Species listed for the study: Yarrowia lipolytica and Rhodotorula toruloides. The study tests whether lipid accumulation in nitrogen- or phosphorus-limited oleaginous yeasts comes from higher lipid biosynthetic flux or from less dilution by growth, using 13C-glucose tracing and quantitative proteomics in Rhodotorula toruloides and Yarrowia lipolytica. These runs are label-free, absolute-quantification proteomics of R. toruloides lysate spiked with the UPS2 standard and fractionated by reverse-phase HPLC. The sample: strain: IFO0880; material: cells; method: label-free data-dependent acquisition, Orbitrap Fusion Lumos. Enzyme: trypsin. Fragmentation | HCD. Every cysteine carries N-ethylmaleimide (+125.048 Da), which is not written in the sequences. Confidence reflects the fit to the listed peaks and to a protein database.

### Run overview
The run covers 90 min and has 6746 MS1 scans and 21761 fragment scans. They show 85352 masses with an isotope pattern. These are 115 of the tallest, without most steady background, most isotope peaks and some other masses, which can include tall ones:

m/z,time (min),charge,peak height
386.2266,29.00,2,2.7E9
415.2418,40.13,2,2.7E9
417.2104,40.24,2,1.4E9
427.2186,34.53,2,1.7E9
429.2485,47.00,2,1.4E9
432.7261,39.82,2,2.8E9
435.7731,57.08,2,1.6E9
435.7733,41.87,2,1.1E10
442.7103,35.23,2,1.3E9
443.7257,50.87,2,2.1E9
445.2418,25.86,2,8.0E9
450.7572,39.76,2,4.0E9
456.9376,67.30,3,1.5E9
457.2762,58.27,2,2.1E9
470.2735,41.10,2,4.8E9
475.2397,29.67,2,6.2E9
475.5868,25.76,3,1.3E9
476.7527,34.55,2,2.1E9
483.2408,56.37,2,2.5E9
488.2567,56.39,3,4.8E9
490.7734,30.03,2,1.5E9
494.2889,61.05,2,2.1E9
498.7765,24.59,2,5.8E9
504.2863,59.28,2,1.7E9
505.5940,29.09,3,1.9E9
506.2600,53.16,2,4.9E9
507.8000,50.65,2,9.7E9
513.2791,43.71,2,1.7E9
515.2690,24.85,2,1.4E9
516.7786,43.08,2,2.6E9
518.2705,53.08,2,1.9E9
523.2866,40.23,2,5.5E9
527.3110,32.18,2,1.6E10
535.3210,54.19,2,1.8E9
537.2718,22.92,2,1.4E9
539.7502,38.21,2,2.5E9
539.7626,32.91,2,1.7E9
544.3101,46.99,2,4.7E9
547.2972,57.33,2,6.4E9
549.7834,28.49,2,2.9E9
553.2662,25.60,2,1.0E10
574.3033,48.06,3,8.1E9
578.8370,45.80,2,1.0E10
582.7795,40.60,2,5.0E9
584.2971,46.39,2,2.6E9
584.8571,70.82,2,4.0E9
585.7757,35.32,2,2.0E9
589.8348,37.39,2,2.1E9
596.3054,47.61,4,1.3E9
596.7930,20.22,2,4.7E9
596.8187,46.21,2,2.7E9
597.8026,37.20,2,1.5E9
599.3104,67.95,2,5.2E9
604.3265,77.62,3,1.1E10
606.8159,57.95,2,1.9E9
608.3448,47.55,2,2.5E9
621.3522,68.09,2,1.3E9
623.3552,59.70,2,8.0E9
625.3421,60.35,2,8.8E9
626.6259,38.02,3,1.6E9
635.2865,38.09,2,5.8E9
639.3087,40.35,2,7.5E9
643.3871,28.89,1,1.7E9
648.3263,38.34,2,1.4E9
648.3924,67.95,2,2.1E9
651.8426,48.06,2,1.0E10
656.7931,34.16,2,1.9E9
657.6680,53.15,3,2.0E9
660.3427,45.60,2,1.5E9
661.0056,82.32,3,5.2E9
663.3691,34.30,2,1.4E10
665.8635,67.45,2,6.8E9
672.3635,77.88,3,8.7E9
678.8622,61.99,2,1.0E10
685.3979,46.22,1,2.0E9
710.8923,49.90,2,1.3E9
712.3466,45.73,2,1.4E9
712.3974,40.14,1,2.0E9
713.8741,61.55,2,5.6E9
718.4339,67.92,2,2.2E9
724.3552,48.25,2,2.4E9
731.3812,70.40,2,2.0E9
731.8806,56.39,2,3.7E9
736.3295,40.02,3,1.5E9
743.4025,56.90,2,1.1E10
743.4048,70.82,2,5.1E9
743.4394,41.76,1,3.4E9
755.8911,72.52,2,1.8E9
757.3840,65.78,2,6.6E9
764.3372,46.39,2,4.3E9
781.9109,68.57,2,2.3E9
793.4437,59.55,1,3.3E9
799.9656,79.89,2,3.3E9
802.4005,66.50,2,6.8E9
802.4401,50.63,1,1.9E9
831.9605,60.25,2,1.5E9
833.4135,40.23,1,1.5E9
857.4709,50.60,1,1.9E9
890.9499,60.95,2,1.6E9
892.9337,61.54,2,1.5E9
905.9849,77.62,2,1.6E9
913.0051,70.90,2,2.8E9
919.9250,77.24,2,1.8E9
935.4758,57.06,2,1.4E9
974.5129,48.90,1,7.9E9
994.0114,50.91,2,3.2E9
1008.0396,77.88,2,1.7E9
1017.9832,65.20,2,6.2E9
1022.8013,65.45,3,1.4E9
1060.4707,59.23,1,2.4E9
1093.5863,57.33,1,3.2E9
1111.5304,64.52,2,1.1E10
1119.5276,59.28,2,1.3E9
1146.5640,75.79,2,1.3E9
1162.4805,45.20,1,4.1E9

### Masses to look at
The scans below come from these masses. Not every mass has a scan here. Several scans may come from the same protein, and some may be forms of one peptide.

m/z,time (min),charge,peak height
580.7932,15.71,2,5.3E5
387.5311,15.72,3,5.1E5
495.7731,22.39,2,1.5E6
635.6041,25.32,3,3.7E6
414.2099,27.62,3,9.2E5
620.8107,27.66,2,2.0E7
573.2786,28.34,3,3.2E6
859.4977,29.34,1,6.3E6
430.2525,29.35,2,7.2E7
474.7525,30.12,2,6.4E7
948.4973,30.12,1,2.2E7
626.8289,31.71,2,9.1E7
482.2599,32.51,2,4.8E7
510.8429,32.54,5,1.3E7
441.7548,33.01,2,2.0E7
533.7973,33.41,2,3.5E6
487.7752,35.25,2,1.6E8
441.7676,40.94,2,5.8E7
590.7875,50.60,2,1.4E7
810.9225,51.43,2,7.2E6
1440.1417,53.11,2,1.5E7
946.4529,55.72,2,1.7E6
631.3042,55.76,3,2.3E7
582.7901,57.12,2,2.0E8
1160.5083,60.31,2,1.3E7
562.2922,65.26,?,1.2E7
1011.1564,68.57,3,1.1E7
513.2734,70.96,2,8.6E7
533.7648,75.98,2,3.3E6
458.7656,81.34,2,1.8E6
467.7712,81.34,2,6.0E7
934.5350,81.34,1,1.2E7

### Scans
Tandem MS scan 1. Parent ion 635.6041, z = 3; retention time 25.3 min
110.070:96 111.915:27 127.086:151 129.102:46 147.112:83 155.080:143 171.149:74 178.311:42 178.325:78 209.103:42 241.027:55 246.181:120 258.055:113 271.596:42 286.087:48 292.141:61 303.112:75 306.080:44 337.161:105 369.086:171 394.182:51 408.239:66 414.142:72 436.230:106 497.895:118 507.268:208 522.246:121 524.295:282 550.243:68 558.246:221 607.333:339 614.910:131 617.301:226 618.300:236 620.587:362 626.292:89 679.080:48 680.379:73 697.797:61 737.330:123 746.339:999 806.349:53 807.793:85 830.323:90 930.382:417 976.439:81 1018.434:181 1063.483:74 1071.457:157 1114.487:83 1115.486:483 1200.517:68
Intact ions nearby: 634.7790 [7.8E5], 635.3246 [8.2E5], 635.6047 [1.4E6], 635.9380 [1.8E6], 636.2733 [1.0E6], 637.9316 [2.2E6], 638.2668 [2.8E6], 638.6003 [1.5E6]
Peptide call: CGQPGHHSSQCTGEVK
Probability: 0.99
Fragment annotation: 110.070 is immonium H, 129.102 is y1-H2O+, 147.112 is y1+, 246.181 is y2+, 286.087 is b2+, 292.141 is internal PGH, 414.142 is b3+, 497.895 is y13+++, 697.797 is y12++, 737.330 is y13-H2O++, 746.339 is y13++, 830.323 is b14++, 976.439 is y8+, 1063.483 is y9+, 1200.517 is y10+

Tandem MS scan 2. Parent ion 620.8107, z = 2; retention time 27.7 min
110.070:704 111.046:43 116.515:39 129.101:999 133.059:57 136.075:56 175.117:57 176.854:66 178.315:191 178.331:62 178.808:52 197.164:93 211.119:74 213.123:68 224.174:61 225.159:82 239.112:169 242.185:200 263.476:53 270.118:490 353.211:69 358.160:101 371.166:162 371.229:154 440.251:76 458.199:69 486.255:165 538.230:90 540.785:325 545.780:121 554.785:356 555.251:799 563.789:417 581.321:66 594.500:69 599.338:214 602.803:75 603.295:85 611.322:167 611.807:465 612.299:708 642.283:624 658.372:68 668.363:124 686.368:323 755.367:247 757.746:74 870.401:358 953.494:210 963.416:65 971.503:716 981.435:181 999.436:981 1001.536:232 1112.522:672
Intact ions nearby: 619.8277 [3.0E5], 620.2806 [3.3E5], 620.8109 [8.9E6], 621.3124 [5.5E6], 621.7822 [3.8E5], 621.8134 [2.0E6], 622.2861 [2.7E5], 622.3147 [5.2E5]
Peptide call: KLEDLSPSTHN
Probability: 0.99
Fragment annotation: 110.070 is immonium H, 133.059 is y1+, 211.119 is internal TH-CO, 224.174 is b2-H2O+, 225.159 is b2-NH3+, 239.112 is internal TH, 242.185 is b2+, 270.118 is y2+, 358.160 is internal LED, 371.166 is y3+, 371.229 is b3+, 458.199 is y4+, 486.255 is b4+, 538.230 is y5-NH3+, 545.780 is b10-H2O++, 554.785 is b10++, 555.251 is y5+, 599.338 is b5+, 611.807 is prec-H2O++, 612.299 is prec-NH3++, 642.283 is y6+, 658.372 is a6+, 668.363 is b6-H2O+, 686.368 is b6+, 755.367 is y7+, 870.401 is y8+, 953.494 is b9-H2O+, 971.503 is b9+, 999.436 is y9+, 1112.522 is y10+

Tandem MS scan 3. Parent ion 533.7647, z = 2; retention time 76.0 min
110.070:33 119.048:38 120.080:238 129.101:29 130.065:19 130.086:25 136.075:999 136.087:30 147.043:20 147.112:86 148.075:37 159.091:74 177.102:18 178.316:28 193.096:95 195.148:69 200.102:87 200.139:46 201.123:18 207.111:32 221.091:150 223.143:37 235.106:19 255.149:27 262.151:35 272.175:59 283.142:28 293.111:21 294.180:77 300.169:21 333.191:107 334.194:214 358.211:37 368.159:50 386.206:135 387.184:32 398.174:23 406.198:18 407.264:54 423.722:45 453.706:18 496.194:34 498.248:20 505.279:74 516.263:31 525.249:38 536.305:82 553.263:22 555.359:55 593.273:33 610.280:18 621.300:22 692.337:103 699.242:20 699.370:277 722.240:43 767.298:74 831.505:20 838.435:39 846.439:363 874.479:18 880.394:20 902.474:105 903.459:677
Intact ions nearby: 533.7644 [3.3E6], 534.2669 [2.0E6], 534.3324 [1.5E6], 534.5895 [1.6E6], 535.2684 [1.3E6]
Peptide call: YGFYELFK
Probability: 0.99
Fragment annotation: 120.080 is immonium F, 129.101 is y1-H2O+, 130.086 is y1-NH3+, 136.075 is immonium Y, 147.112 is y1+, 193.096 is a2+, 221.091 is b2+, 293.111 is internal YE, 294.180 is y2+, 368.159 is b3+, 406.198 is internal YEL, 407.264 is y3+, 423.722 is y6++, 525.249 is prec-NH3++, 536.305 is y4+, 553.263 is internal FYEL, 699.370 is y5+, 846.439 is y6+, 903.459 is y7+

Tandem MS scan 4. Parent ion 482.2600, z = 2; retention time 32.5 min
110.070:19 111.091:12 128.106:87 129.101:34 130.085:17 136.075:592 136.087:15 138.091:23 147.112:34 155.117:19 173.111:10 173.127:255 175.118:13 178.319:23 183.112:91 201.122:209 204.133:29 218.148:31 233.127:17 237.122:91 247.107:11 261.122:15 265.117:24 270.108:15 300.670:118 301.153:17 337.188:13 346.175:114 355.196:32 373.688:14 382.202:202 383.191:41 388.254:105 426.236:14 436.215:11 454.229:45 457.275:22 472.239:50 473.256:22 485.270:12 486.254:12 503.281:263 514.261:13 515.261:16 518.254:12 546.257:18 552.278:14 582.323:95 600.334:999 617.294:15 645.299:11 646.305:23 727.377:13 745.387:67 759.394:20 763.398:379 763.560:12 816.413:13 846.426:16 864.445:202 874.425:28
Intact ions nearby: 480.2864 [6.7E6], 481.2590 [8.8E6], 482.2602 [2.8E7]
Peptide call: VTYPN[Deamidated]GIAK
Probability: 0.99
Fragment annotation: 129.101 is y1-H2O+, 130.085 is y1-NH3+, 136.075 is immonium Y, 147.112 is y1+, 173.127 is a2+, 183.112 is b2-H2O+, 201.122 is b2+, 218.148 is y2+, 233.127 is internal YP-CO, 237.122 is internal TY-CO, 247.107 is internal TY-H2O, 261.122 is internal YP, 265.117 is internal TY, 270.108 is internal PN[Deamidated]G, 300.670 is y6++, 346.175 is b3-H2O+, 373.688 is y7-NH3++, 382.202 is y7++, 383.191 is internal PN[Deamidated]GI, 388.254 is y4+, 454.229 is internal PN[Deamidated]GIA, 473.256 is prec-H2O++, 486.254 is y5-NH3+, 503.281 is y5+, 600.334 is y6+, 763.398 is y7+, 846.426 is y8-H2O+, 864.445 is y8+

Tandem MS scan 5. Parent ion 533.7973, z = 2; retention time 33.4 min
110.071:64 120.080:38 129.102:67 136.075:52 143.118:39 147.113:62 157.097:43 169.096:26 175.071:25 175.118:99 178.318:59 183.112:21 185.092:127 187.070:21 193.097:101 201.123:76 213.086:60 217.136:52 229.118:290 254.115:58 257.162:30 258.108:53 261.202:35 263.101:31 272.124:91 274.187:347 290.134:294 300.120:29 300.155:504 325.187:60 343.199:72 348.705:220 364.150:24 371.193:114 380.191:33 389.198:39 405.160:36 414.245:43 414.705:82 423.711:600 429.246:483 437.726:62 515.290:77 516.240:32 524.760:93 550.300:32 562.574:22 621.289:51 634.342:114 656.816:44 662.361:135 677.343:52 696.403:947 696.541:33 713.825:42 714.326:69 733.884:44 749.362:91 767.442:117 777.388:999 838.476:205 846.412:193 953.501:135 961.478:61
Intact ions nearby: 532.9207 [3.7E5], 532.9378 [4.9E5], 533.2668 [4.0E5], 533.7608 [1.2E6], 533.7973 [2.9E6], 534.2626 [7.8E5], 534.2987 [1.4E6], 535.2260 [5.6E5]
Peptide call: LDAPPSTLPR
Probability: 0.45
Fragment annotation: 175.118 is y1+, 201.123 is a2+, 229.118 is b2+, 300.155 is b3+, 767.442 is y7+, 838.476 is y8+, 953.501 is y9+

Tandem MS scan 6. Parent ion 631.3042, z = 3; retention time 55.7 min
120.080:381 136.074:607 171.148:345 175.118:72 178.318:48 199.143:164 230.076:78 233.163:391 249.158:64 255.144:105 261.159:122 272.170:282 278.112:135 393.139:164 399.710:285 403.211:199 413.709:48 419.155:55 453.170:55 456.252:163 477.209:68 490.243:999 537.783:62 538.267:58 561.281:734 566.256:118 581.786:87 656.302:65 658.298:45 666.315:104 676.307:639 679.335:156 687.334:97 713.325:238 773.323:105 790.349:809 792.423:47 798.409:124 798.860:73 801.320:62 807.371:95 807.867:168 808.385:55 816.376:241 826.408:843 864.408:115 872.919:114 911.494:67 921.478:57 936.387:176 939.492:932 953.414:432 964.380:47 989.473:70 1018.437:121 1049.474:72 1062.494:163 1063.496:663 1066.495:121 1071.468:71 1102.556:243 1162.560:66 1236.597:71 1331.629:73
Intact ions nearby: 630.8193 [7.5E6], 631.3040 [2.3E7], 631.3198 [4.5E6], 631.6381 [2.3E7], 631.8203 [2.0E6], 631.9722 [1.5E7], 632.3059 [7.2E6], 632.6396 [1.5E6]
Peptide call: FLEEHGIIYNDASMPR
Probability: 0.99
Fragment annotation: 120.080 is immonium F, 136.074 is immonium Y, 175.118 is y1+, 230.076 is internal ND, 233.163 is a2+, 255.144 is y2-NH3+, 261.159 is b2+, 272.170 is y2+, 278.112 is internal YN, 393.139 is internal YND, 403.211 is y3+, 413.709 is b7++, 453.170 is internal EEHG, 477.209 is y8++, 490.243 is y4+, 561.281 is y5+, 581.786 is y10-NH3++, 656.302 is b5+, 658.298 is y6-H2O+, 666.315 is b11++, 676.307 is y6+, 687.334 is y12++, 713.325 is b6+, 773.323 is y7-NH3+, 790.349 is y7+, 798.409 is a7+, 807.371 is y14-H2O++, 807.867 is y14-NH3++, 816.376 is y14++, 826.408 is b7+, 864.408 is y15-NH3++, 872.919 is y15++, 911.494 is a8+, 921.478 is b8-H2O+, 936.387 is y8-NH3+, 939.492 is b8+, 953.414 is y8+, 1049.474 is y9-NH3+, 1066.495 is y9+, 1102.556 is b9+, 1162.560 is y10-NH3+, 1236.597 is y11+, 1331.629 is b11+

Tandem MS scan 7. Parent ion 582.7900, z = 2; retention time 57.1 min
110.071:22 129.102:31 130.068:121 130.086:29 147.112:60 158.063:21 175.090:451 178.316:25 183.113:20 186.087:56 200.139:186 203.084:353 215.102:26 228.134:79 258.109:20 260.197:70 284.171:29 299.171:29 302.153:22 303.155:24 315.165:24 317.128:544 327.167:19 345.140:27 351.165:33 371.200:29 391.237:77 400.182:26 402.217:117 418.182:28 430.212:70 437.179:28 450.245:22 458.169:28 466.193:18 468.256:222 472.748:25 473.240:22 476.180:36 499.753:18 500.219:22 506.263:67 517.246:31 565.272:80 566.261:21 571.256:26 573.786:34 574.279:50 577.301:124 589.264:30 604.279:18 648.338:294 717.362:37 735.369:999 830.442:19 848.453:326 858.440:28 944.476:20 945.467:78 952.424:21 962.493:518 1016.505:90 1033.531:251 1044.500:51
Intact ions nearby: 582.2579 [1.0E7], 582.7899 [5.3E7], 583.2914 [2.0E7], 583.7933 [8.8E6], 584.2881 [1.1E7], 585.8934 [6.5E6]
Peptide call: MANLSAADMLK
Probability: 0.99
Fragment annotation: 129.102 is y1-H2O+, 130.086 is y1-NH3+, 147.112 is y1+, 175.090 is a2+, 186.087 is internal AN, 200.139 is internal NL-CO, 203.084 is b2+, 228.134 is internal NL, 258.109 is internal AAD, 260.197 is y2+, 299.171 is internal ANL, 315.165 is internal NLS, 317.128 is b3+, 345.140 is internal SAAD, 391.237 is y3+, 402.217 is a4+, 430.212 is b4+, 472.748 is y9-H2O++, 473.240 is y9-NH3++, 500.219 is b5-NH3+, 506.263 is y4+, 517.246 is b5+, 571.256 is b6-NH3+, 573.786 is prec-H2O++, 574.279 is prec-NH3++, 577.301 is y5+, 648.338 is y6+, 717.362 is y7-H2O+, 735.369 is y7+, 830.442 is y8-H2O+, 848.453 is y8+, 945.467 is y9-NH3+, 962.493 is y9+, 1016.505 is y10-NH3+, 1033.531 is y10+

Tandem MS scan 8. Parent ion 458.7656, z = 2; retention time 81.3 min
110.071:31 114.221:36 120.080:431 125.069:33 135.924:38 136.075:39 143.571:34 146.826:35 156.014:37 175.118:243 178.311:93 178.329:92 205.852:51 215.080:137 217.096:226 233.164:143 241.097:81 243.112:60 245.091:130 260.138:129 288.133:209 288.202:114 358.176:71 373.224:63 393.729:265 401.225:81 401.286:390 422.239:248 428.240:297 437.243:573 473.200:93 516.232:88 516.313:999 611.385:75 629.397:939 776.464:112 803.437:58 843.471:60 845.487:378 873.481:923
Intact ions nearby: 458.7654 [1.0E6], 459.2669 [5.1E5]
Peptide call: AS[Dehydrated]FLDLIR
Probability: 0.90
Fragment annotation: 120.080 is immonium F, 175.118 is y1+, 217.096 is internal S[Dehydrated]F, 260.138 is a3+, 288.133 is b3+, 288.202 is y2+, 401.286 is y3+, 516.313 is y4+, 611.385 is y5-H2O+, 629.397 is y5+, 776.464 is y6+, 845.487 is y7+

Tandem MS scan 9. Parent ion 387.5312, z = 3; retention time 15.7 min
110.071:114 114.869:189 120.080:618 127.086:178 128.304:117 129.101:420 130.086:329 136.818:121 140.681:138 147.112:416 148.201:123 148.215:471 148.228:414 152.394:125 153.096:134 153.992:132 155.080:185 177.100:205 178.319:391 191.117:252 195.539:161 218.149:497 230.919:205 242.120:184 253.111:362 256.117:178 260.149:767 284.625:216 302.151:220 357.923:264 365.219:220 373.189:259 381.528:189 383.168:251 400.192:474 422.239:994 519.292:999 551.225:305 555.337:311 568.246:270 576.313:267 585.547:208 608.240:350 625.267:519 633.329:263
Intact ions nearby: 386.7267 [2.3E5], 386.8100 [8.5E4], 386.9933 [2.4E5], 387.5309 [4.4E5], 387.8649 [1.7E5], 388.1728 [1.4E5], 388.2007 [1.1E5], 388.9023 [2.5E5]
Peptide call: QRDQGGPGFAK
Probability: 0.99
Fragment annotation: 120.080 is immonium F, 127.086 is internal GP-CO, 129.101 is y1-H2O+, 130.086 is y1-NH3+, 147.112 is y1+, 155.080 is internal GP, 218.149 is y2+, 256.117 is b4-NH3++, 260.149 is y5++, 284.625 is b5-NH3++, 302.151 is internal PGF, 365.219 is y3+, 373.189 is internal PGFA, 381.528 is prec-H2O+++, 383.168 is b3-NH3+, 400.192 is b3+, 422.239 is y4+, 519.292 is y5+, 568.246 is b5-NH3+, 576.313 is y6+, 625.267 is b6-NH3+, 633.329 is y7+

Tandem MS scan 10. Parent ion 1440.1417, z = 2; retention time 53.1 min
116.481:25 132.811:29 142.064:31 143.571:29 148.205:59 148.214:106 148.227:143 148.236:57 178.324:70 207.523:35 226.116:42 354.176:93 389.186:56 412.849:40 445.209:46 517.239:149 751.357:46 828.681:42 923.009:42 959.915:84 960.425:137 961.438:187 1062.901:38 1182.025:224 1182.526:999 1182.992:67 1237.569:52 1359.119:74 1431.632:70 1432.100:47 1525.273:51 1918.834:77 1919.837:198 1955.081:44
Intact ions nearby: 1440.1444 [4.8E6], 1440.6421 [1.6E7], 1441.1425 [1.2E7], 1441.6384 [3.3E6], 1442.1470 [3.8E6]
Peptide call: YPQQPPSYPPYGQYGGAGGYGGYGGQGR
Probability: 0.60
Fragment annotation: 354.176 is internal PQQ, 389.186 is b3+, 445.209 is internal PPSY, 517.239 is b4+, 751.357 is y8+, 959.915 is y20++, 960.425 is y20++ isotope, 961.438 is b8+, 1182.025 is y24++, 1431.632 is prec-NH3++, 1918.834 is y20+

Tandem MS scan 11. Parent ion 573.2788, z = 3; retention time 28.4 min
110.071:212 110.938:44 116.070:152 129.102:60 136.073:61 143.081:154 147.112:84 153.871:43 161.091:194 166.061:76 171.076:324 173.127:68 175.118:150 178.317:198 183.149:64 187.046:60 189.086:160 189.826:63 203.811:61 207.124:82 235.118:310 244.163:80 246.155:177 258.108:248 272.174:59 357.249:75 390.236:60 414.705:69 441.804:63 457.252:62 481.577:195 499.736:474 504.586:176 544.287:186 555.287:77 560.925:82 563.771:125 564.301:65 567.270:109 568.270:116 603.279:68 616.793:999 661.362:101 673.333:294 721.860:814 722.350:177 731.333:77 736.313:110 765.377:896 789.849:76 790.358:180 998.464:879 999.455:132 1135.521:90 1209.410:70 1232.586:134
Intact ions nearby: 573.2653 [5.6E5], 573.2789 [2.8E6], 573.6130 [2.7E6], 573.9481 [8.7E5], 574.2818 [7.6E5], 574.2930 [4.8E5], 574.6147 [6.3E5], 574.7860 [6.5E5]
Peptide call: STSPLPHPGANDSNAPR
Probability: 0.99
Fragment annotation: 110.071 is immonium H, 161.091 is a2+, 171.076 is b2-H2O+, 175.118 is y1+, 189.086 is b2+, 207.124 is internal PH-CO, 235.118 is internal PH, 258.108 is b3-H2O+, 272.174 is y2+, 457.252 is y4+, 481.577 is y14+++, 499.736 is y10++, 544.287 is y5+, 567.270 is prec-H2O+++, 568.270 is y11++, 616.793 is y12++, 673.333 is y13++, 721.860 is y14++, 765.377 is y15++, 998.464 is y10+, 1135.521 is y11+, 1232.586 is y12+

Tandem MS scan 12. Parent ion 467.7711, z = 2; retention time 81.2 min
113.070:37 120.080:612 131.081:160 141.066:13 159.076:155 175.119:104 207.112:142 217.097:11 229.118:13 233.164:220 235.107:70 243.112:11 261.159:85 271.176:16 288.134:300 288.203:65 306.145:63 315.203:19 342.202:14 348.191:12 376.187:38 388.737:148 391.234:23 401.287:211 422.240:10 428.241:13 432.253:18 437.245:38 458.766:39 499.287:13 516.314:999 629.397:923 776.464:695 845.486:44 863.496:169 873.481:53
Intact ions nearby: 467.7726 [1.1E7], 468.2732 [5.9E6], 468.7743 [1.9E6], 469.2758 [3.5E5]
Against scan 8, this peptide measures about 18.01 Da heavier. Shared peaks include scan 8's y1+, y2+, y3+, y4+, y5+ and y6+. Shifted by that mass: scan 8's b3+ to 306.145, y7+ to 863.496.
Peptide call: ASFLDLIR
Probability: 0.99
Fragment annotation: 120.080 is immonium F, 131.081 is a2+, 141.066 is b2-H2O+, 159.076 is b2+, 175.119 is y1+, 207.112 is internal SF-CO, 217.097 is internal SF-H2O, 229.118 is internal LD, 233.164 is internal FL-CO, 235.107 is internal SF, 261.159 is internal FL, 271.176 is y2-NH3+, 288.134 is b3-H2O+, 288.203 is y2+, 306.145 is b3+, 315.203 is y5++, 342.202 is internal LDL, 348.191 is internal SFL, 376.187 is internal FLD, 388.737 is y6++, 401.287 is y3+, 432.253 is y7++, 458.766 is prec-H2O++, 499.287 is y4-NH3+, 516.314 is y4+, 629.397 is y5+, 776.464 is y6+, 845.486 is y7-H2O+, 863.496 is y7+

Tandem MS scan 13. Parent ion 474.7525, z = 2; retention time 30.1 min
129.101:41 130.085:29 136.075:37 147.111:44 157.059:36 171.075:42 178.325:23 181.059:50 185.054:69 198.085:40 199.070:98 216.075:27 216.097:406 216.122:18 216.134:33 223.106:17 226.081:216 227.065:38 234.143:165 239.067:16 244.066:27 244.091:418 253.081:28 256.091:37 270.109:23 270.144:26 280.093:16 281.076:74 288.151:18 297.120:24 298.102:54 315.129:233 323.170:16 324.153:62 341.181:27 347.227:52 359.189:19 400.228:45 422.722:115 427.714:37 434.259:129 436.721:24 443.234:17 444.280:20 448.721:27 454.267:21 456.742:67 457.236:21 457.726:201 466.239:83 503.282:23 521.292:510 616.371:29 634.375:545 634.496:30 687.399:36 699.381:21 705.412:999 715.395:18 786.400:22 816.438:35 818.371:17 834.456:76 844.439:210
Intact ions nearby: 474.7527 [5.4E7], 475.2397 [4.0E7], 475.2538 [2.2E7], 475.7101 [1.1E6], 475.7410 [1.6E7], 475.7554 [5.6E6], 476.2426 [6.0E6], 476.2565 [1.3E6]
Peptide call: NEALSSLSK
Probability: 0.99
Fragment annotation: 129.101 is y1-H2O+, 130.085 is y1-NH3+, 147.111 is y1+, 216.097 is a2+, 216.134 is y2-H2O+, 226.081 is b2-H2O+, 227.065 is b2-NH3+, 234.143 is y2+, 244.091 is b2+, 297.120 is b3-H2O+, 298.102 is b3-NH3+, 315.129 is b3+, 347.227 is y3+, 359.189 is internal ALSS, 434.259 is y4+, 466.239 is prec-NH3++, 503.282 is y5-H2O+, 521.292 is y5+, 616.371 is y6-H2O+, 634.375 is y6+, 687.399 is y7-H2O+, 705.412 is y7+, 816.438 is y8-H2O+, 834.456 is y8+

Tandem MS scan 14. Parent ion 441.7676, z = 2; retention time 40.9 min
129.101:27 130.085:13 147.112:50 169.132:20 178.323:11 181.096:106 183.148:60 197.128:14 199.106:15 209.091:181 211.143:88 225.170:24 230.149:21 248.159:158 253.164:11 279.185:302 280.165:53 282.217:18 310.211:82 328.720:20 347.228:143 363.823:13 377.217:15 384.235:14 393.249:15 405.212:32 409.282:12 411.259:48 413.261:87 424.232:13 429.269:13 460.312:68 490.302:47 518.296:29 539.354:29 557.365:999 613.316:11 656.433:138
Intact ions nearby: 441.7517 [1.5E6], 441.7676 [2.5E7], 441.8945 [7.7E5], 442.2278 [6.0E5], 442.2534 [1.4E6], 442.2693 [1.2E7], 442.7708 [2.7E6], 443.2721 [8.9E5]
Peptide call: EPVPLVTK
Probability: 0.99
Fragment annotation: 129.101 is y1-H2O+, 130.085 is y1-NH3+, 147.112 is y1+, 169.132 is internal PV-CO, 183.148 is internal PL-CO, 197.128 is internal PV, 199.106 is a2+, 209.091 is b2-H2O+, 211.143 is internal PL, 230.149 is y2-H2O+, 248.159 is y2+, 279.185 is y5++, 310.211 is internal VPL, 328.720 is y6++, 347.228 is y3+, 405.212 is b4-H2O+, 409.282 is internal VPLV, 411.259 is internal PLVT, 460.312 is y4+, 518.296 is b5-H2O+, 539.354 is y5-H2O+, 557.365 is y5+, 656.433 is y6+

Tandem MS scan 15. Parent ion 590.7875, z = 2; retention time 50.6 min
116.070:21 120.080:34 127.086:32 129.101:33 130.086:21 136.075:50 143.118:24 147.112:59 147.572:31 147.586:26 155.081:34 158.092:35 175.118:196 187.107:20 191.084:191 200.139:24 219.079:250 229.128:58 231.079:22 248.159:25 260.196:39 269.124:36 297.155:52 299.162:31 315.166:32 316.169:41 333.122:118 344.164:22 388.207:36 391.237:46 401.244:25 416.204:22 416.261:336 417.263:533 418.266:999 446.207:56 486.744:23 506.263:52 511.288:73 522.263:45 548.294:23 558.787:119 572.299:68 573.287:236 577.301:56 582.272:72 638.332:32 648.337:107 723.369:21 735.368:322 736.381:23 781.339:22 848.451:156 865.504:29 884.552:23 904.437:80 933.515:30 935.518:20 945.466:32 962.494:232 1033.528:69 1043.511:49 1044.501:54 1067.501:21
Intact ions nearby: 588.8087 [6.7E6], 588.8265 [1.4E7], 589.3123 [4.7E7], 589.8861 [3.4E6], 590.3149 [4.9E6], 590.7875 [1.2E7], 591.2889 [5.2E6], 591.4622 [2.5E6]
Against scan 7, the neutral mass is about 16.00 Da heavier. Recurring here: that scan's y3+, y4+, y5+, y6+, y7+, y8+, y9+ and y10+. Shifted by that mass: that scan's b2+ to 219.079, b3+ to 333.122, b4+ to 446.207.
Peptide call: M[Oxidation]ANLSAADMLK
Probability: 0.99
Fragment annotation: 129.101 is y1-H2O+, 130.086 is y1-NH3+, 147.112 is y1+, 155.081 is b2-CH4SO+, 191.084 is a2+, 219.079 is b2+, 260.196 is y2+, 269.124 is b3-CH4SO+, 297.155 is internal NLS-H2O, 315.166 is internal NLS, 333.122 is b3+, 391.237 is y3+, 446.207 is b4+, 506.263 is y4+, 558.787 is prec-CH4SO++, 577.301 is y5+, 582.272 is prec-NH3++, 648.337 is y6+, 735.368 is y7+, 848.451 is y8+, 945.466 is y9-NH3+, 962.494 is y9+, 1033.528 is y10+

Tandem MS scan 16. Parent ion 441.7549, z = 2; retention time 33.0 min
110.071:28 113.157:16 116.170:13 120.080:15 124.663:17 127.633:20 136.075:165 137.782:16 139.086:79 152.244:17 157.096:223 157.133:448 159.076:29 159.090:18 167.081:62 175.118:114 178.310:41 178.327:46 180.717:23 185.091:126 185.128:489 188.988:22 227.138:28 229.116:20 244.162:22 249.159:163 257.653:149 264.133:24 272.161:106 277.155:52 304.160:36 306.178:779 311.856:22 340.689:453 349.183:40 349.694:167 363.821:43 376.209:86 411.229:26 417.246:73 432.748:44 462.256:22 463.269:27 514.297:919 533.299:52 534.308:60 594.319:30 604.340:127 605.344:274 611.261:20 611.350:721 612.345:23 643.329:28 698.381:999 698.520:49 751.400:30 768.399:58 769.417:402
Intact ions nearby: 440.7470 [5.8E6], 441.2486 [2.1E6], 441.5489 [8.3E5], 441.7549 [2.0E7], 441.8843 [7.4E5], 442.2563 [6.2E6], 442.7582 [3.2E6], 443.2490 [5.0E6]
Peptide call: LASPPIER
Probability: 0.99
Fragment annotation: 157.096 is internal SP-CO, 157.133 is a2+, 159.076 is internal AS, 167.081 is internal SP-H2O, 175.118 is y1+, 185.091 is internal SP, 185.128 is b2+, 244.162 is a3+, 257.653 is y4++, 272.161 is b3+, 304.160 is y2+, 306.178 is y5++, 340.689 is y6-H2O++, 349.694 is y6++, 376.209 is y7-H2O++, 417.246 is y3+, 432.748 is prec-H2O++, 514.297 is y4+, 594.319 is y5-NH3+, 611.350 is y5+, 698.381 is y6+, 769.417 is y7+

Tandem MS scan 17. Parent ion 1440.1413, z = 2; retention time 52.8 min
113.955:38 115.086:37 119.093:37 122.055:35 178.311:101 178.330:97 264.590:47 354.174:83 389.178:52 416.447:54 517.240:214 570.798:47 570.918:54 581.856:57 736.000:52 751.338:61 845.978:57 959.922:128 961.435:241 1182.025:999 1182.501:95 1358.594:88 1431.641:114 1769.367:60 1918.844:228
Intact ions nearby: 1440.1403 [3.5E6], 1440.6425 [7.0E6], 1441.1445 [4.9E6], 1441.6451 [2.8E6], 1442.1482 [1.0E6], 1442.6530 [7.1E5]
Peptide call: YPQQPPSYPPYGQYGGAGGYGGYGGQGR
Probability: 0.60
Fragment annotation: 354.174 is internal PQQ, 389.178 is b3+, 517.240 is b4+, 751.338 is y8+, 959.922 is y20++, 961.435 is b8+, 1182.025 is y24++, 1358.594 is y27++, 1431.641 is prec-NH3++, 1918.844 is y20+

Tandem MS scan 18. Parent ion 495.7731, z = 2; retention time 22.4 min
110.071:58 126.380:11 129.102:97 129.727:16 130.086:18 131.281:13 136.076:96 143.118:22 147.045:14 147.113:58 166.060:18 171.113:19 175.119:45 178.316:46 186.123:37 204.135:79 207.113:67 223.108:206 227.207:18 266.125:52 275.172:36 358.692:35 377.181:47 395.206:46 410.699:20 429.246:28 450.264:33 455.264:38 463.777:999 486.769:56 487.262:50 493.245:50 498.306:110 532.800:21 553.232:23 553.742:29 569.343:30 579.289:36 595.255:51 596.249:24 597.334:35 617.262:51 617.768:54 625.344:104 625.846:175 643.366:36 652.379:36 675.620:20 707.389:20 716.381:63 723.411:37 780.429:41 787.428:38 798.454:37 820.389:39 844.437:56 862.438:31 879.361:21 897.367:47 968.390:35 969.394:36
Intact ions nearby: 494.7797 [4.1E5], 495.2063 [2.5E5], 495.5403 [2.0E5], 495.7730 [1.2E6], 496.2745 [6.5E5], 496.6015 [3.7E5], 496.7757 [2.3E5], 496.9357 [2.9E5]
Peptide call: RLLDAM[Oxidation]AGK
Probability: 0.98
Fragment annotation: 129.102 is y1-H2O+, 130.086 is y1-NH3+, 147.113 is y1+, 186.123 is y2-H2O+, 204.135 is y2+, 275.172 is y3+, 358.692 is b6++, 429.246 is y5-CH4SO+, 463.777 is prec-CH4SO++, 486.769 is prec-H2O++, 487.262 is prec-NH3++, 493.245 is y5+, 498.306 is b4+, 569.343 is b5+, 652.379 is b6-CH4SO+, 716.381 is b6+, 844.437 is b8+

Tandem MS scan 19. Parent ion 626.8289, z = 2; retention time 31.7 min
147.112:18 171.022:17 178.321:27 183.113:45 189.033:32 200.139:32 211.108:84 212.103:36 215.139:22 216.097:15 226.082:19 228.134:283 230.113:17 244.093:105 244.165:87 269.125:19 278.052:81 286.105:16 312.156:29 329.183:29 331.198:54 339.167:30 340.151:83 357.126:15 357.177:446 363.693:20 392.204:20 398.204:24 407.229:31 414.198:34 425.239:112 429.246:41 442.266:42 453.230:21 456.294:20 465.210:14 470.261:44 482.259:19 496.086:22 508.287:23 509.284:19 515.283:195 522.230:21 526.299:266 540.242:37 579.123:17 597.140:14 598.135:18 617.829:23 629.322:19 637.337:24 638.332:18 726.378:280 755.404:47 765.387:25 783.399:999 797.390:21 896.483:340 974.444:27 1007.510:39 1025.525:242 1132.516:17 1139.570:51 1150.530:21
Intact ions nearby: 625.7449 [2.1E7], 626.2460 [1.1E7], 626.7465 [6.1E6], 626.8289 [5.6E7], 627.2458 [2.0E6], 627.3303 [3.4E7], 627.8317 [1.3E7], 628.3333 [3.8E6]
Peptide call: LNEIGPNPSSPK
Probability: 0.99
Fragment annotation: 147.112 is y1+, 200.139 is a2+, 211.108 is b2-NH3+, 212.103 is internal PN, 216.097 is internal NE-CO, 226.082 is internal NE-H2O, 228.134 is b2+, 244.093 is internal NE, 244.165 is y2+, 269.125 is internal GPN, 329.183 is a3+, 331.198 is y3+, 339.167 is b3-H2O+, 340.151 is b3-NH3+, 357.177 is b3+, 363.693 is y7++, 392.204 is y8++, 414.198 is internal NEIG, 442.266 is a4+, 453.230 is b4-NH3+, 470.261 is b4+, 515.283 is y5+, 617.829 is prec-H2O++, 629.322 is y6+, 726.378 is y7+, 765.387 is y8-H2O+, 783.399 is y8+, 896.483 is y9+, 1007.510 is y10-H2O+, 1025.525 is y10+, 1139.570 is y11+

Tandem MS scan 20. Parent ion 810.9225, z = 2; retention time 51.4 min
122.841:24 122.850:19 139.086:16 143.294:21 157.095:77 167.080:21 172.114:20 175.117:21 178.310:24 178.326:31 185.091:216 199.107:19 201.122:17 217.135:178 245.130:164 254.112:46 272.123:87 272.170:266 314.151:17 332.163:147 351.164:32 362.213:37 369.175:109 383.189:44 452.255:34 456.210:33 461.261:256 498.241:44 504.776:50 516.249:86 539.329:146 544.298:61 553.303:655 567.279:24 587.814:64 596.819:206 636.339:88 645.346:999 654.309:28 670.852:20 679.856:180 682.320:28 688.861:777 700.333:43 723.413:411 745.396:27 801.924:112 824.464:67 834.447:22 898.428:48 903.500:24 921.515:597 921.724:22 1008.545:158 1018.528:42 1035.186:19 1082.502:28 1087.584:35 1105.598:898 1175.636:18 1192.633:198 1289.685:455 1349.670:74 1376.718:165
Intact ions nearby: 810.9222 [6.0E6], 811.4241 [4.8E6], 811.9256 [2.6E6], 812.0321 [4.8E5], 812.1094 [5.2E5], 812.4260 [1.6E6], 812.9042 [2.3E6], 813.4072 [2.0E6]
Peptide call: MLSPSPSPTPSPGIPR
Probability: 0.99
Fragment annotation: 157.095 is internal SP-CO, 167.080 is internal SP-H2O, 175.117 is y1+, 185.091 is internal SP, 199.107 is internal PT, 201.122 is internal LS, 217.135 is a2+, 245.130 is b2+, 254.112 is internal SPS-H2O, 272.123 is internal SPS, 272.170 is y2+, 314.151 is b3-H2O+, 332.163 is b3+, 369.175 is internal SPSP, 383.189 is internal PSPT, 452.255 is y9-H2O++, 461.261 is y9++, 498.241 is b5-H2O+, 504.776 is y10++, 516.249 is b5+, 539.329 is y5+, 544.298 is y11-H2O++, 553.303 is y11++, 567.279 is internal PSPSPT, 587.814 is y12-H2O++, 596.819 is y12++, 636.339 is y13-H2O++, 645.346 is y13++, 679.856 is y14-H2O++, 682.320 is b7-H2O+, 688.861 is y14++, 700.333 is b7+, 723.413 is y7+, 745.396 is y15++, 801.924 is prec-H2O++, 824.464 is y8+, 898.428 is b9+, 903.500 is y9-H2O+, 921.515 is y9+, 1008.545 is y10+, 1087.584 is y11-H2O+, 1105.598 is y11+, 1192.633 is y12+, 1289.685 is y13+, 1349.670 is b14+, 1376.718 is y14+

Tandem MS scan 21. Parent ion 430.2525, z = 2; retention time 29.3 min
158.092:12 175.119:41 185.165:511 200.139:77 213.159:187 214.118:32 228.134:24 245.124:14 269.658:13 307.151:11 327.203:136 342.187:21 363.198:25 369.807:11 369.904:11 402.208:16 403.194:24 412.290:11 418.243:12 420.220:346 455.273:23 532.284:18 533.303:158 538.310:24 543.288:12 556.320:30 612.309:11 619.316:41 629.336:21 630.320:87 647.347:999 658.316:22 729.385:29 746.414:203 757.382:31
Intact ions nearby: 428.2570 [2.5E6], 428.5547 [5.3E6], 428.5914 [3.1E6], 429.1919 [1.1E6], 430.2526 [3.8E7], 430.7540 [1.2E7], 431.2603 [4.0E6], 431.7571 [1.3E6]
Peptide call: IVNIGTSR
Probability: 0.99
Fragment annotation: 158.092 is y1-NH3+, 175.119 is y1+, 185.165 is a2+, 200.139 is internal NI-CO, 213.159 is b2+, 214.118 is internal VN, 228.134 is internal NI, 245.124 is y2-NH3+, 327.203 is b3+, 363.198 is y3+, 402.208 is y4-H2O+, 403.194 is y4-NH3+, 420.220 is y4+, 533.303 is y5+, 629.336 is y6-H2O+, 630.320 is y6-NH3+, 647.347 is y6+, 729.385 is y7-NH3+, 746.414 is y7+
Likely interfering peptide: RANITISNSVGR, charge 3, m/z 429.91; its peaks: 342.187 is b3+, 418.243 is y4+, 455.273 is b4+, 532.284 is y5+, 556.320 is b5+, 619.316 is y6+

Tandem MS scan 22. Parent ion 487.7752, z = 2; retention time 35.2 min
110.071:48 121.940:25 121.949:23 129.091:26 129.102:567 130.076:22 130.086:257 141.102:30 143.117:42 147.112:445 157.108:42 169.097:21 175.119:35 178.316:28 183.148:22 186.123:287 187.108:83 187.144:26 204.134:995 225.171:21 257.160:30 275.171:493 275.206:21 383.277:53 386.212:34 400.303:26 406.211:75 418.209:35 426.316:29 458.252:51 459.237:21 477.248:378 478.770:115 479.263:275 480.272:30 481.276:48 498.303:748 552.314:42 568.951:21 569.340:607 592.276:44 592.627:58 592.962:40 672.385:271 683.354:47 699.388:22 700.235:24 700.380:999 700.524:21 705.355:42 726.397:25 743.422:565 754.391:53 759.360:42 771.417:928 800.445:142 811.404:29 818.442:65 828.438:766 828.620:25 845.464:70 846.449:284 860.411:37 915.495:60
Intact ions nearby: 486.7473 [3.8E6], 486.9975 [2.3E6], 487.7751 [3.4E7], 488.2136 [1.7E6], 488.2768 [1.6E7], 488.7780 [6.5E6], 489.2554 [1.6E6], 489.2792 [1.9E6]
Compared with scan 18, the neutral mass is about 16.00 Da lighter. Recurring here: that scan's b4+, b5+, y1+, y2+ and y3+. Shifted by that mass: scan 18's b6+ to 700.380, b8+ to 828.438, y5+ to 477.248.
Peptide call: RLLDAMAGK
Probability: 0.99
Fragment annotation: 129.102 is y1-H2O+, 130.086 is y1-NH3+, 147.112 is y1+, 186.123 is y2-H2O+, 187.108 is y2-NH3+, 204.134 is y2+, 257.160 is y3-H2O+, 275.171 is y3+, 383.277 is b3+, 386.212 is b7++, 406.211 is y4+, 477.248 is y5+, 478.770 is prec-H2O++, 479.263 is prec-NH3++, 481.276 is b4-NH3+, 498.303 is b4+, 552.314 is b5-NH3+, 569.340 is b5+, 592.276 is y6+, 672.385 is a6+, 683.354 is b6-NH3+, 700.380 is b6+, 705.355 is y7+, 743.422 is a7+, 754.391 is b7-NH3+, 771.417 is b7+, 800.445 is a8+, 818.442 is y8+, 828.438 is b8+

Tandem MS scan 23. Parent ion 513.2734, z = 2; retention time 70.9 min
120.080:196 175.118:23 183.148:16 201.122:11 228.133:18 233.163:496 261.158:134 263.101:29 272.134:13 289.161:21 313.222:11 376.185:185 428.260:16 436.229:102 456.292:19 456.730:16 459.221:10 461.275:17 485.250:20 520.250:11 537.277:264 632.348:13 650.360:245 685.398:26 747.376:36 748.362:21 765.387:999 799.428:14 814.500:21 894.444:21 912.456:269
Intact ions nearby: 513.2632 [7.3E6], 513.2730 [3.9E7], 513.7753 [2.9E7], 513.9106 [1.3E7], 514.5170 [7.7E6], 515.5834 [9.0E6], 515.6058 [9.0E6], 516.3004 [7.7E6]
Peptide call: LFDLTFNR
Probability: 0.99
Fragment annotation: 120.080 is immonium F, 175.118 is y1+, 233.163 is a2+, 261.158 is b2+, 263.101 is internal FD, 272.134 is y2-NH3+, 289.161 is y2+, 376.185 is b3+, 436.229 is y3+, 456.730 is y7++, 520.250 is y4-NH3+, 537.277 is y4+, 632.348 is y5-H2O+, 650.360 is y5+, 747.376 is y6-H2O+, 748.362 is y6-NH3+, 765.387 is y6+, 894.444 is y7-H2O+, 912.456 is y7+

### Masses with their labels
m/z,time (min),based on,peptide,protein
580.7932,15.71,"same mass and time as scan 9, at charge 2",QRDQGGPGFAK,5'-3' exoribonuclease (A0A0K3CBL7)
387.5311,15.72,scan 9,QRDQGGPGFAK,5'-3' exoribonuclease (A0A0K3CBL7)
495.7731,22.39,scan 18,RLLDAM[Oxidation]AGK,5'-3' exoribonuclease (A0A0K3CBL7)
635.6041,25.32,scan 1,CGQPGHHSSQCTGEVK,5'-3' exoribonuclease (A0A0K3CBL7)
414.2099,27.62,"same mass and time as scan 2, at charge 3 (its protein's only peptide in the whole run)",KLEDLSPSTHN,Translation initiation factor 5A (A0A511KQB3) (rests on one peptide)
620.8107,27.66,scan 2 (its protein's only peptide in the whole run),KLEDLSPSTHN,Translation initiation factor 5A (A0A511KQB3) (rests on one peptide)
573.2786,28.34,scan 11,STSPLPHPGANDSNAPR,FGENESH: predicted gene_6.509 protein (A0A0K3CKI8)
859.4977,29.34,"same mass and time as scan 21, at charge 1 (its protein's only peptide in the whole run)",IVNIGTSR,BY PROTMAP: gi|472583619|gb|EMS21252.1| pre-mRNA-splicing factor ini1 [Rhodosporidium toruloides NP11] gi|647396979|emb|CDR39746.1| RHTO0S04e08570g1_1 [Rhodosporidium toruloides] (A0A0K3C6J3) (rests on one peptide)
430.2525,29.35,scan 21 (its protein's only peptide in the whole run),IVNIGTSR,BY PROTMAP: gi|472583619|gb|EMS21252.1| pre-mRNA-splicing factor ini1 [Rhodosporidium toruloides NP11] gi|647396979|emb|CDR39746.1| RHTO0S04e08570g1_1 [Rhodosporidium toruloides] (A0A0K3C6J3) (rests on one peptide)
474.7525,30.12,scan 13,NEALSSLSK,RHTO0S11e03774g1_1 (A0A061B8N6)
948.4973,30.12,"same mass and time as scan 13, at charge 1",NEALSSLSK,RHTO0S11e03774g1_1 (A0A061B8N6)
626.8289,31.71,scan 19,LNEIGPNPSSPK,FGENESH: predicted gene_6.509 protein (A0A0K3CKI8)
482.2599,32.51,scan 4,VTYPN[Deamidated]GIAK,FGENESH: predicted gene_6.509 protein (A0A0K3CKI8)
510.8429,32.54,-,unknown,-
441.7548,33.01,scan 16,LASPPIER,FGENESH: predicted gene_6.509 protein (A0A0K3CKI8)
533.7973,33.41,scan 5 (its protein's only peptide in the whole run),LDAPPSTLPR (only a guess),"EXS family-domain containing protein (A0A2T0A4M2), if the peptide is right (rests on one peptide)"
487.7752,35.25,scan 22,RLLDAMAGK,5'-3' exoribonuclease (A0A0K3CBL7)
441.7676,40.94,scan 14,EPVPLVTK,5'-3' exoribonuclease (A0A0K3CBL7)
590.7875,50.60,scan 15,M[Oxidation]ANLSAADMLK,5'-3' exoribonuclease (A0A0K3CBL7)
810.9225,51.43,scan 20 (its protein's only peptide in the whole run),MLSPSPSPTPSPGIPR,NLI interacting factor-like phosphatase (A0A511KQ40) (rests on one peptide)
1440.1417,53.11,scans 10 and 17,YPQQPPSYPPYGQYGGAGGYGGYGGQGR (uncertain),"5'-3' exoribonuclease (A0A0K3CBL7), if the peptide is right"
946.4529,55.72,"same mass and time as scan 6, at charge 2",FLEEHGIIYNDASMPR,Sec7 domain-containing protein (A0A2T0ACF8)
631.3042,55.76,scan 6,FLEEHGIIYNDASMPR,Sec7 domain-containing protein (A0A2T0ACF8)
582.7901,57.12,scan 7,MANLSAADMLK,5'-3' exoribonuclease (A0A0K3CBL7)
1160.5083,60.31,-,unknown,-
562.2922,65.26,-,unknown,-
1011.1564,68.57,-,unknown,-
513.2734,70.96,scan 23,LFDLTFNR,Sec7 domain-containing protein (A0A2T0ACF8)
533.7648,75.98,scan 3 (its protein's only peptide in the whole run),YGFYELFK,Mitochondrial carrier domain-containing protein (A0A1D8NNG2) (rests on one peptide)
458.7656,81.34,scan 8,AS[Dehydrated]FLDLIR,RHTO0S11e03774g1_1 (A0A061B8N6)
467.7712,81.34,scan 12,ASFLDLIR,RHTO0S11e03774g1_1 (A0A061B8N6)
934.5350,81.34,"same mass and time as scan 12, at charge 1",ASFLDLIR,RHTO0S11e03774g1_1 (A0A061B8N6)

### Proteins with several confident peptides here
- Scans 1, 7, 9, 14, 15, 18 and 22: 5 peptides of 5'-3' exoribonuclease (FGENESH: predicted gene_5.555, A0A0K3CBL7). These scans cover residues 275-290, 525-535, 829-837, 879-886 and 976-986 of its 1144 residues. Scans 10 and 17 may belong here too.
- Scans 4, 11, 16 and 19: 4 peptides of FGENESH: predicted gene_6.509 protein (FGENESH: predicted gene_6.509, A0A0K3CKI8). These scans cover residues 128-144, 307-318, 492-499 and 1411-1419 of its 1557 residues.
- Scans 6 and 23: 2 peptides of Sec7 domain-containing protein (AAT19DRAFT_13738, A0A2T0ACF8). These scans cover residues 639-654 and 1503-1510 of its 1599 residues.
- Scans 8, 12 and 13: 2 peptides of RHTO0S11e03774g1_1 (RHTO0S_11e03774g, A0A061B8N6). These scans cover residues 280-296 of its 301 residues.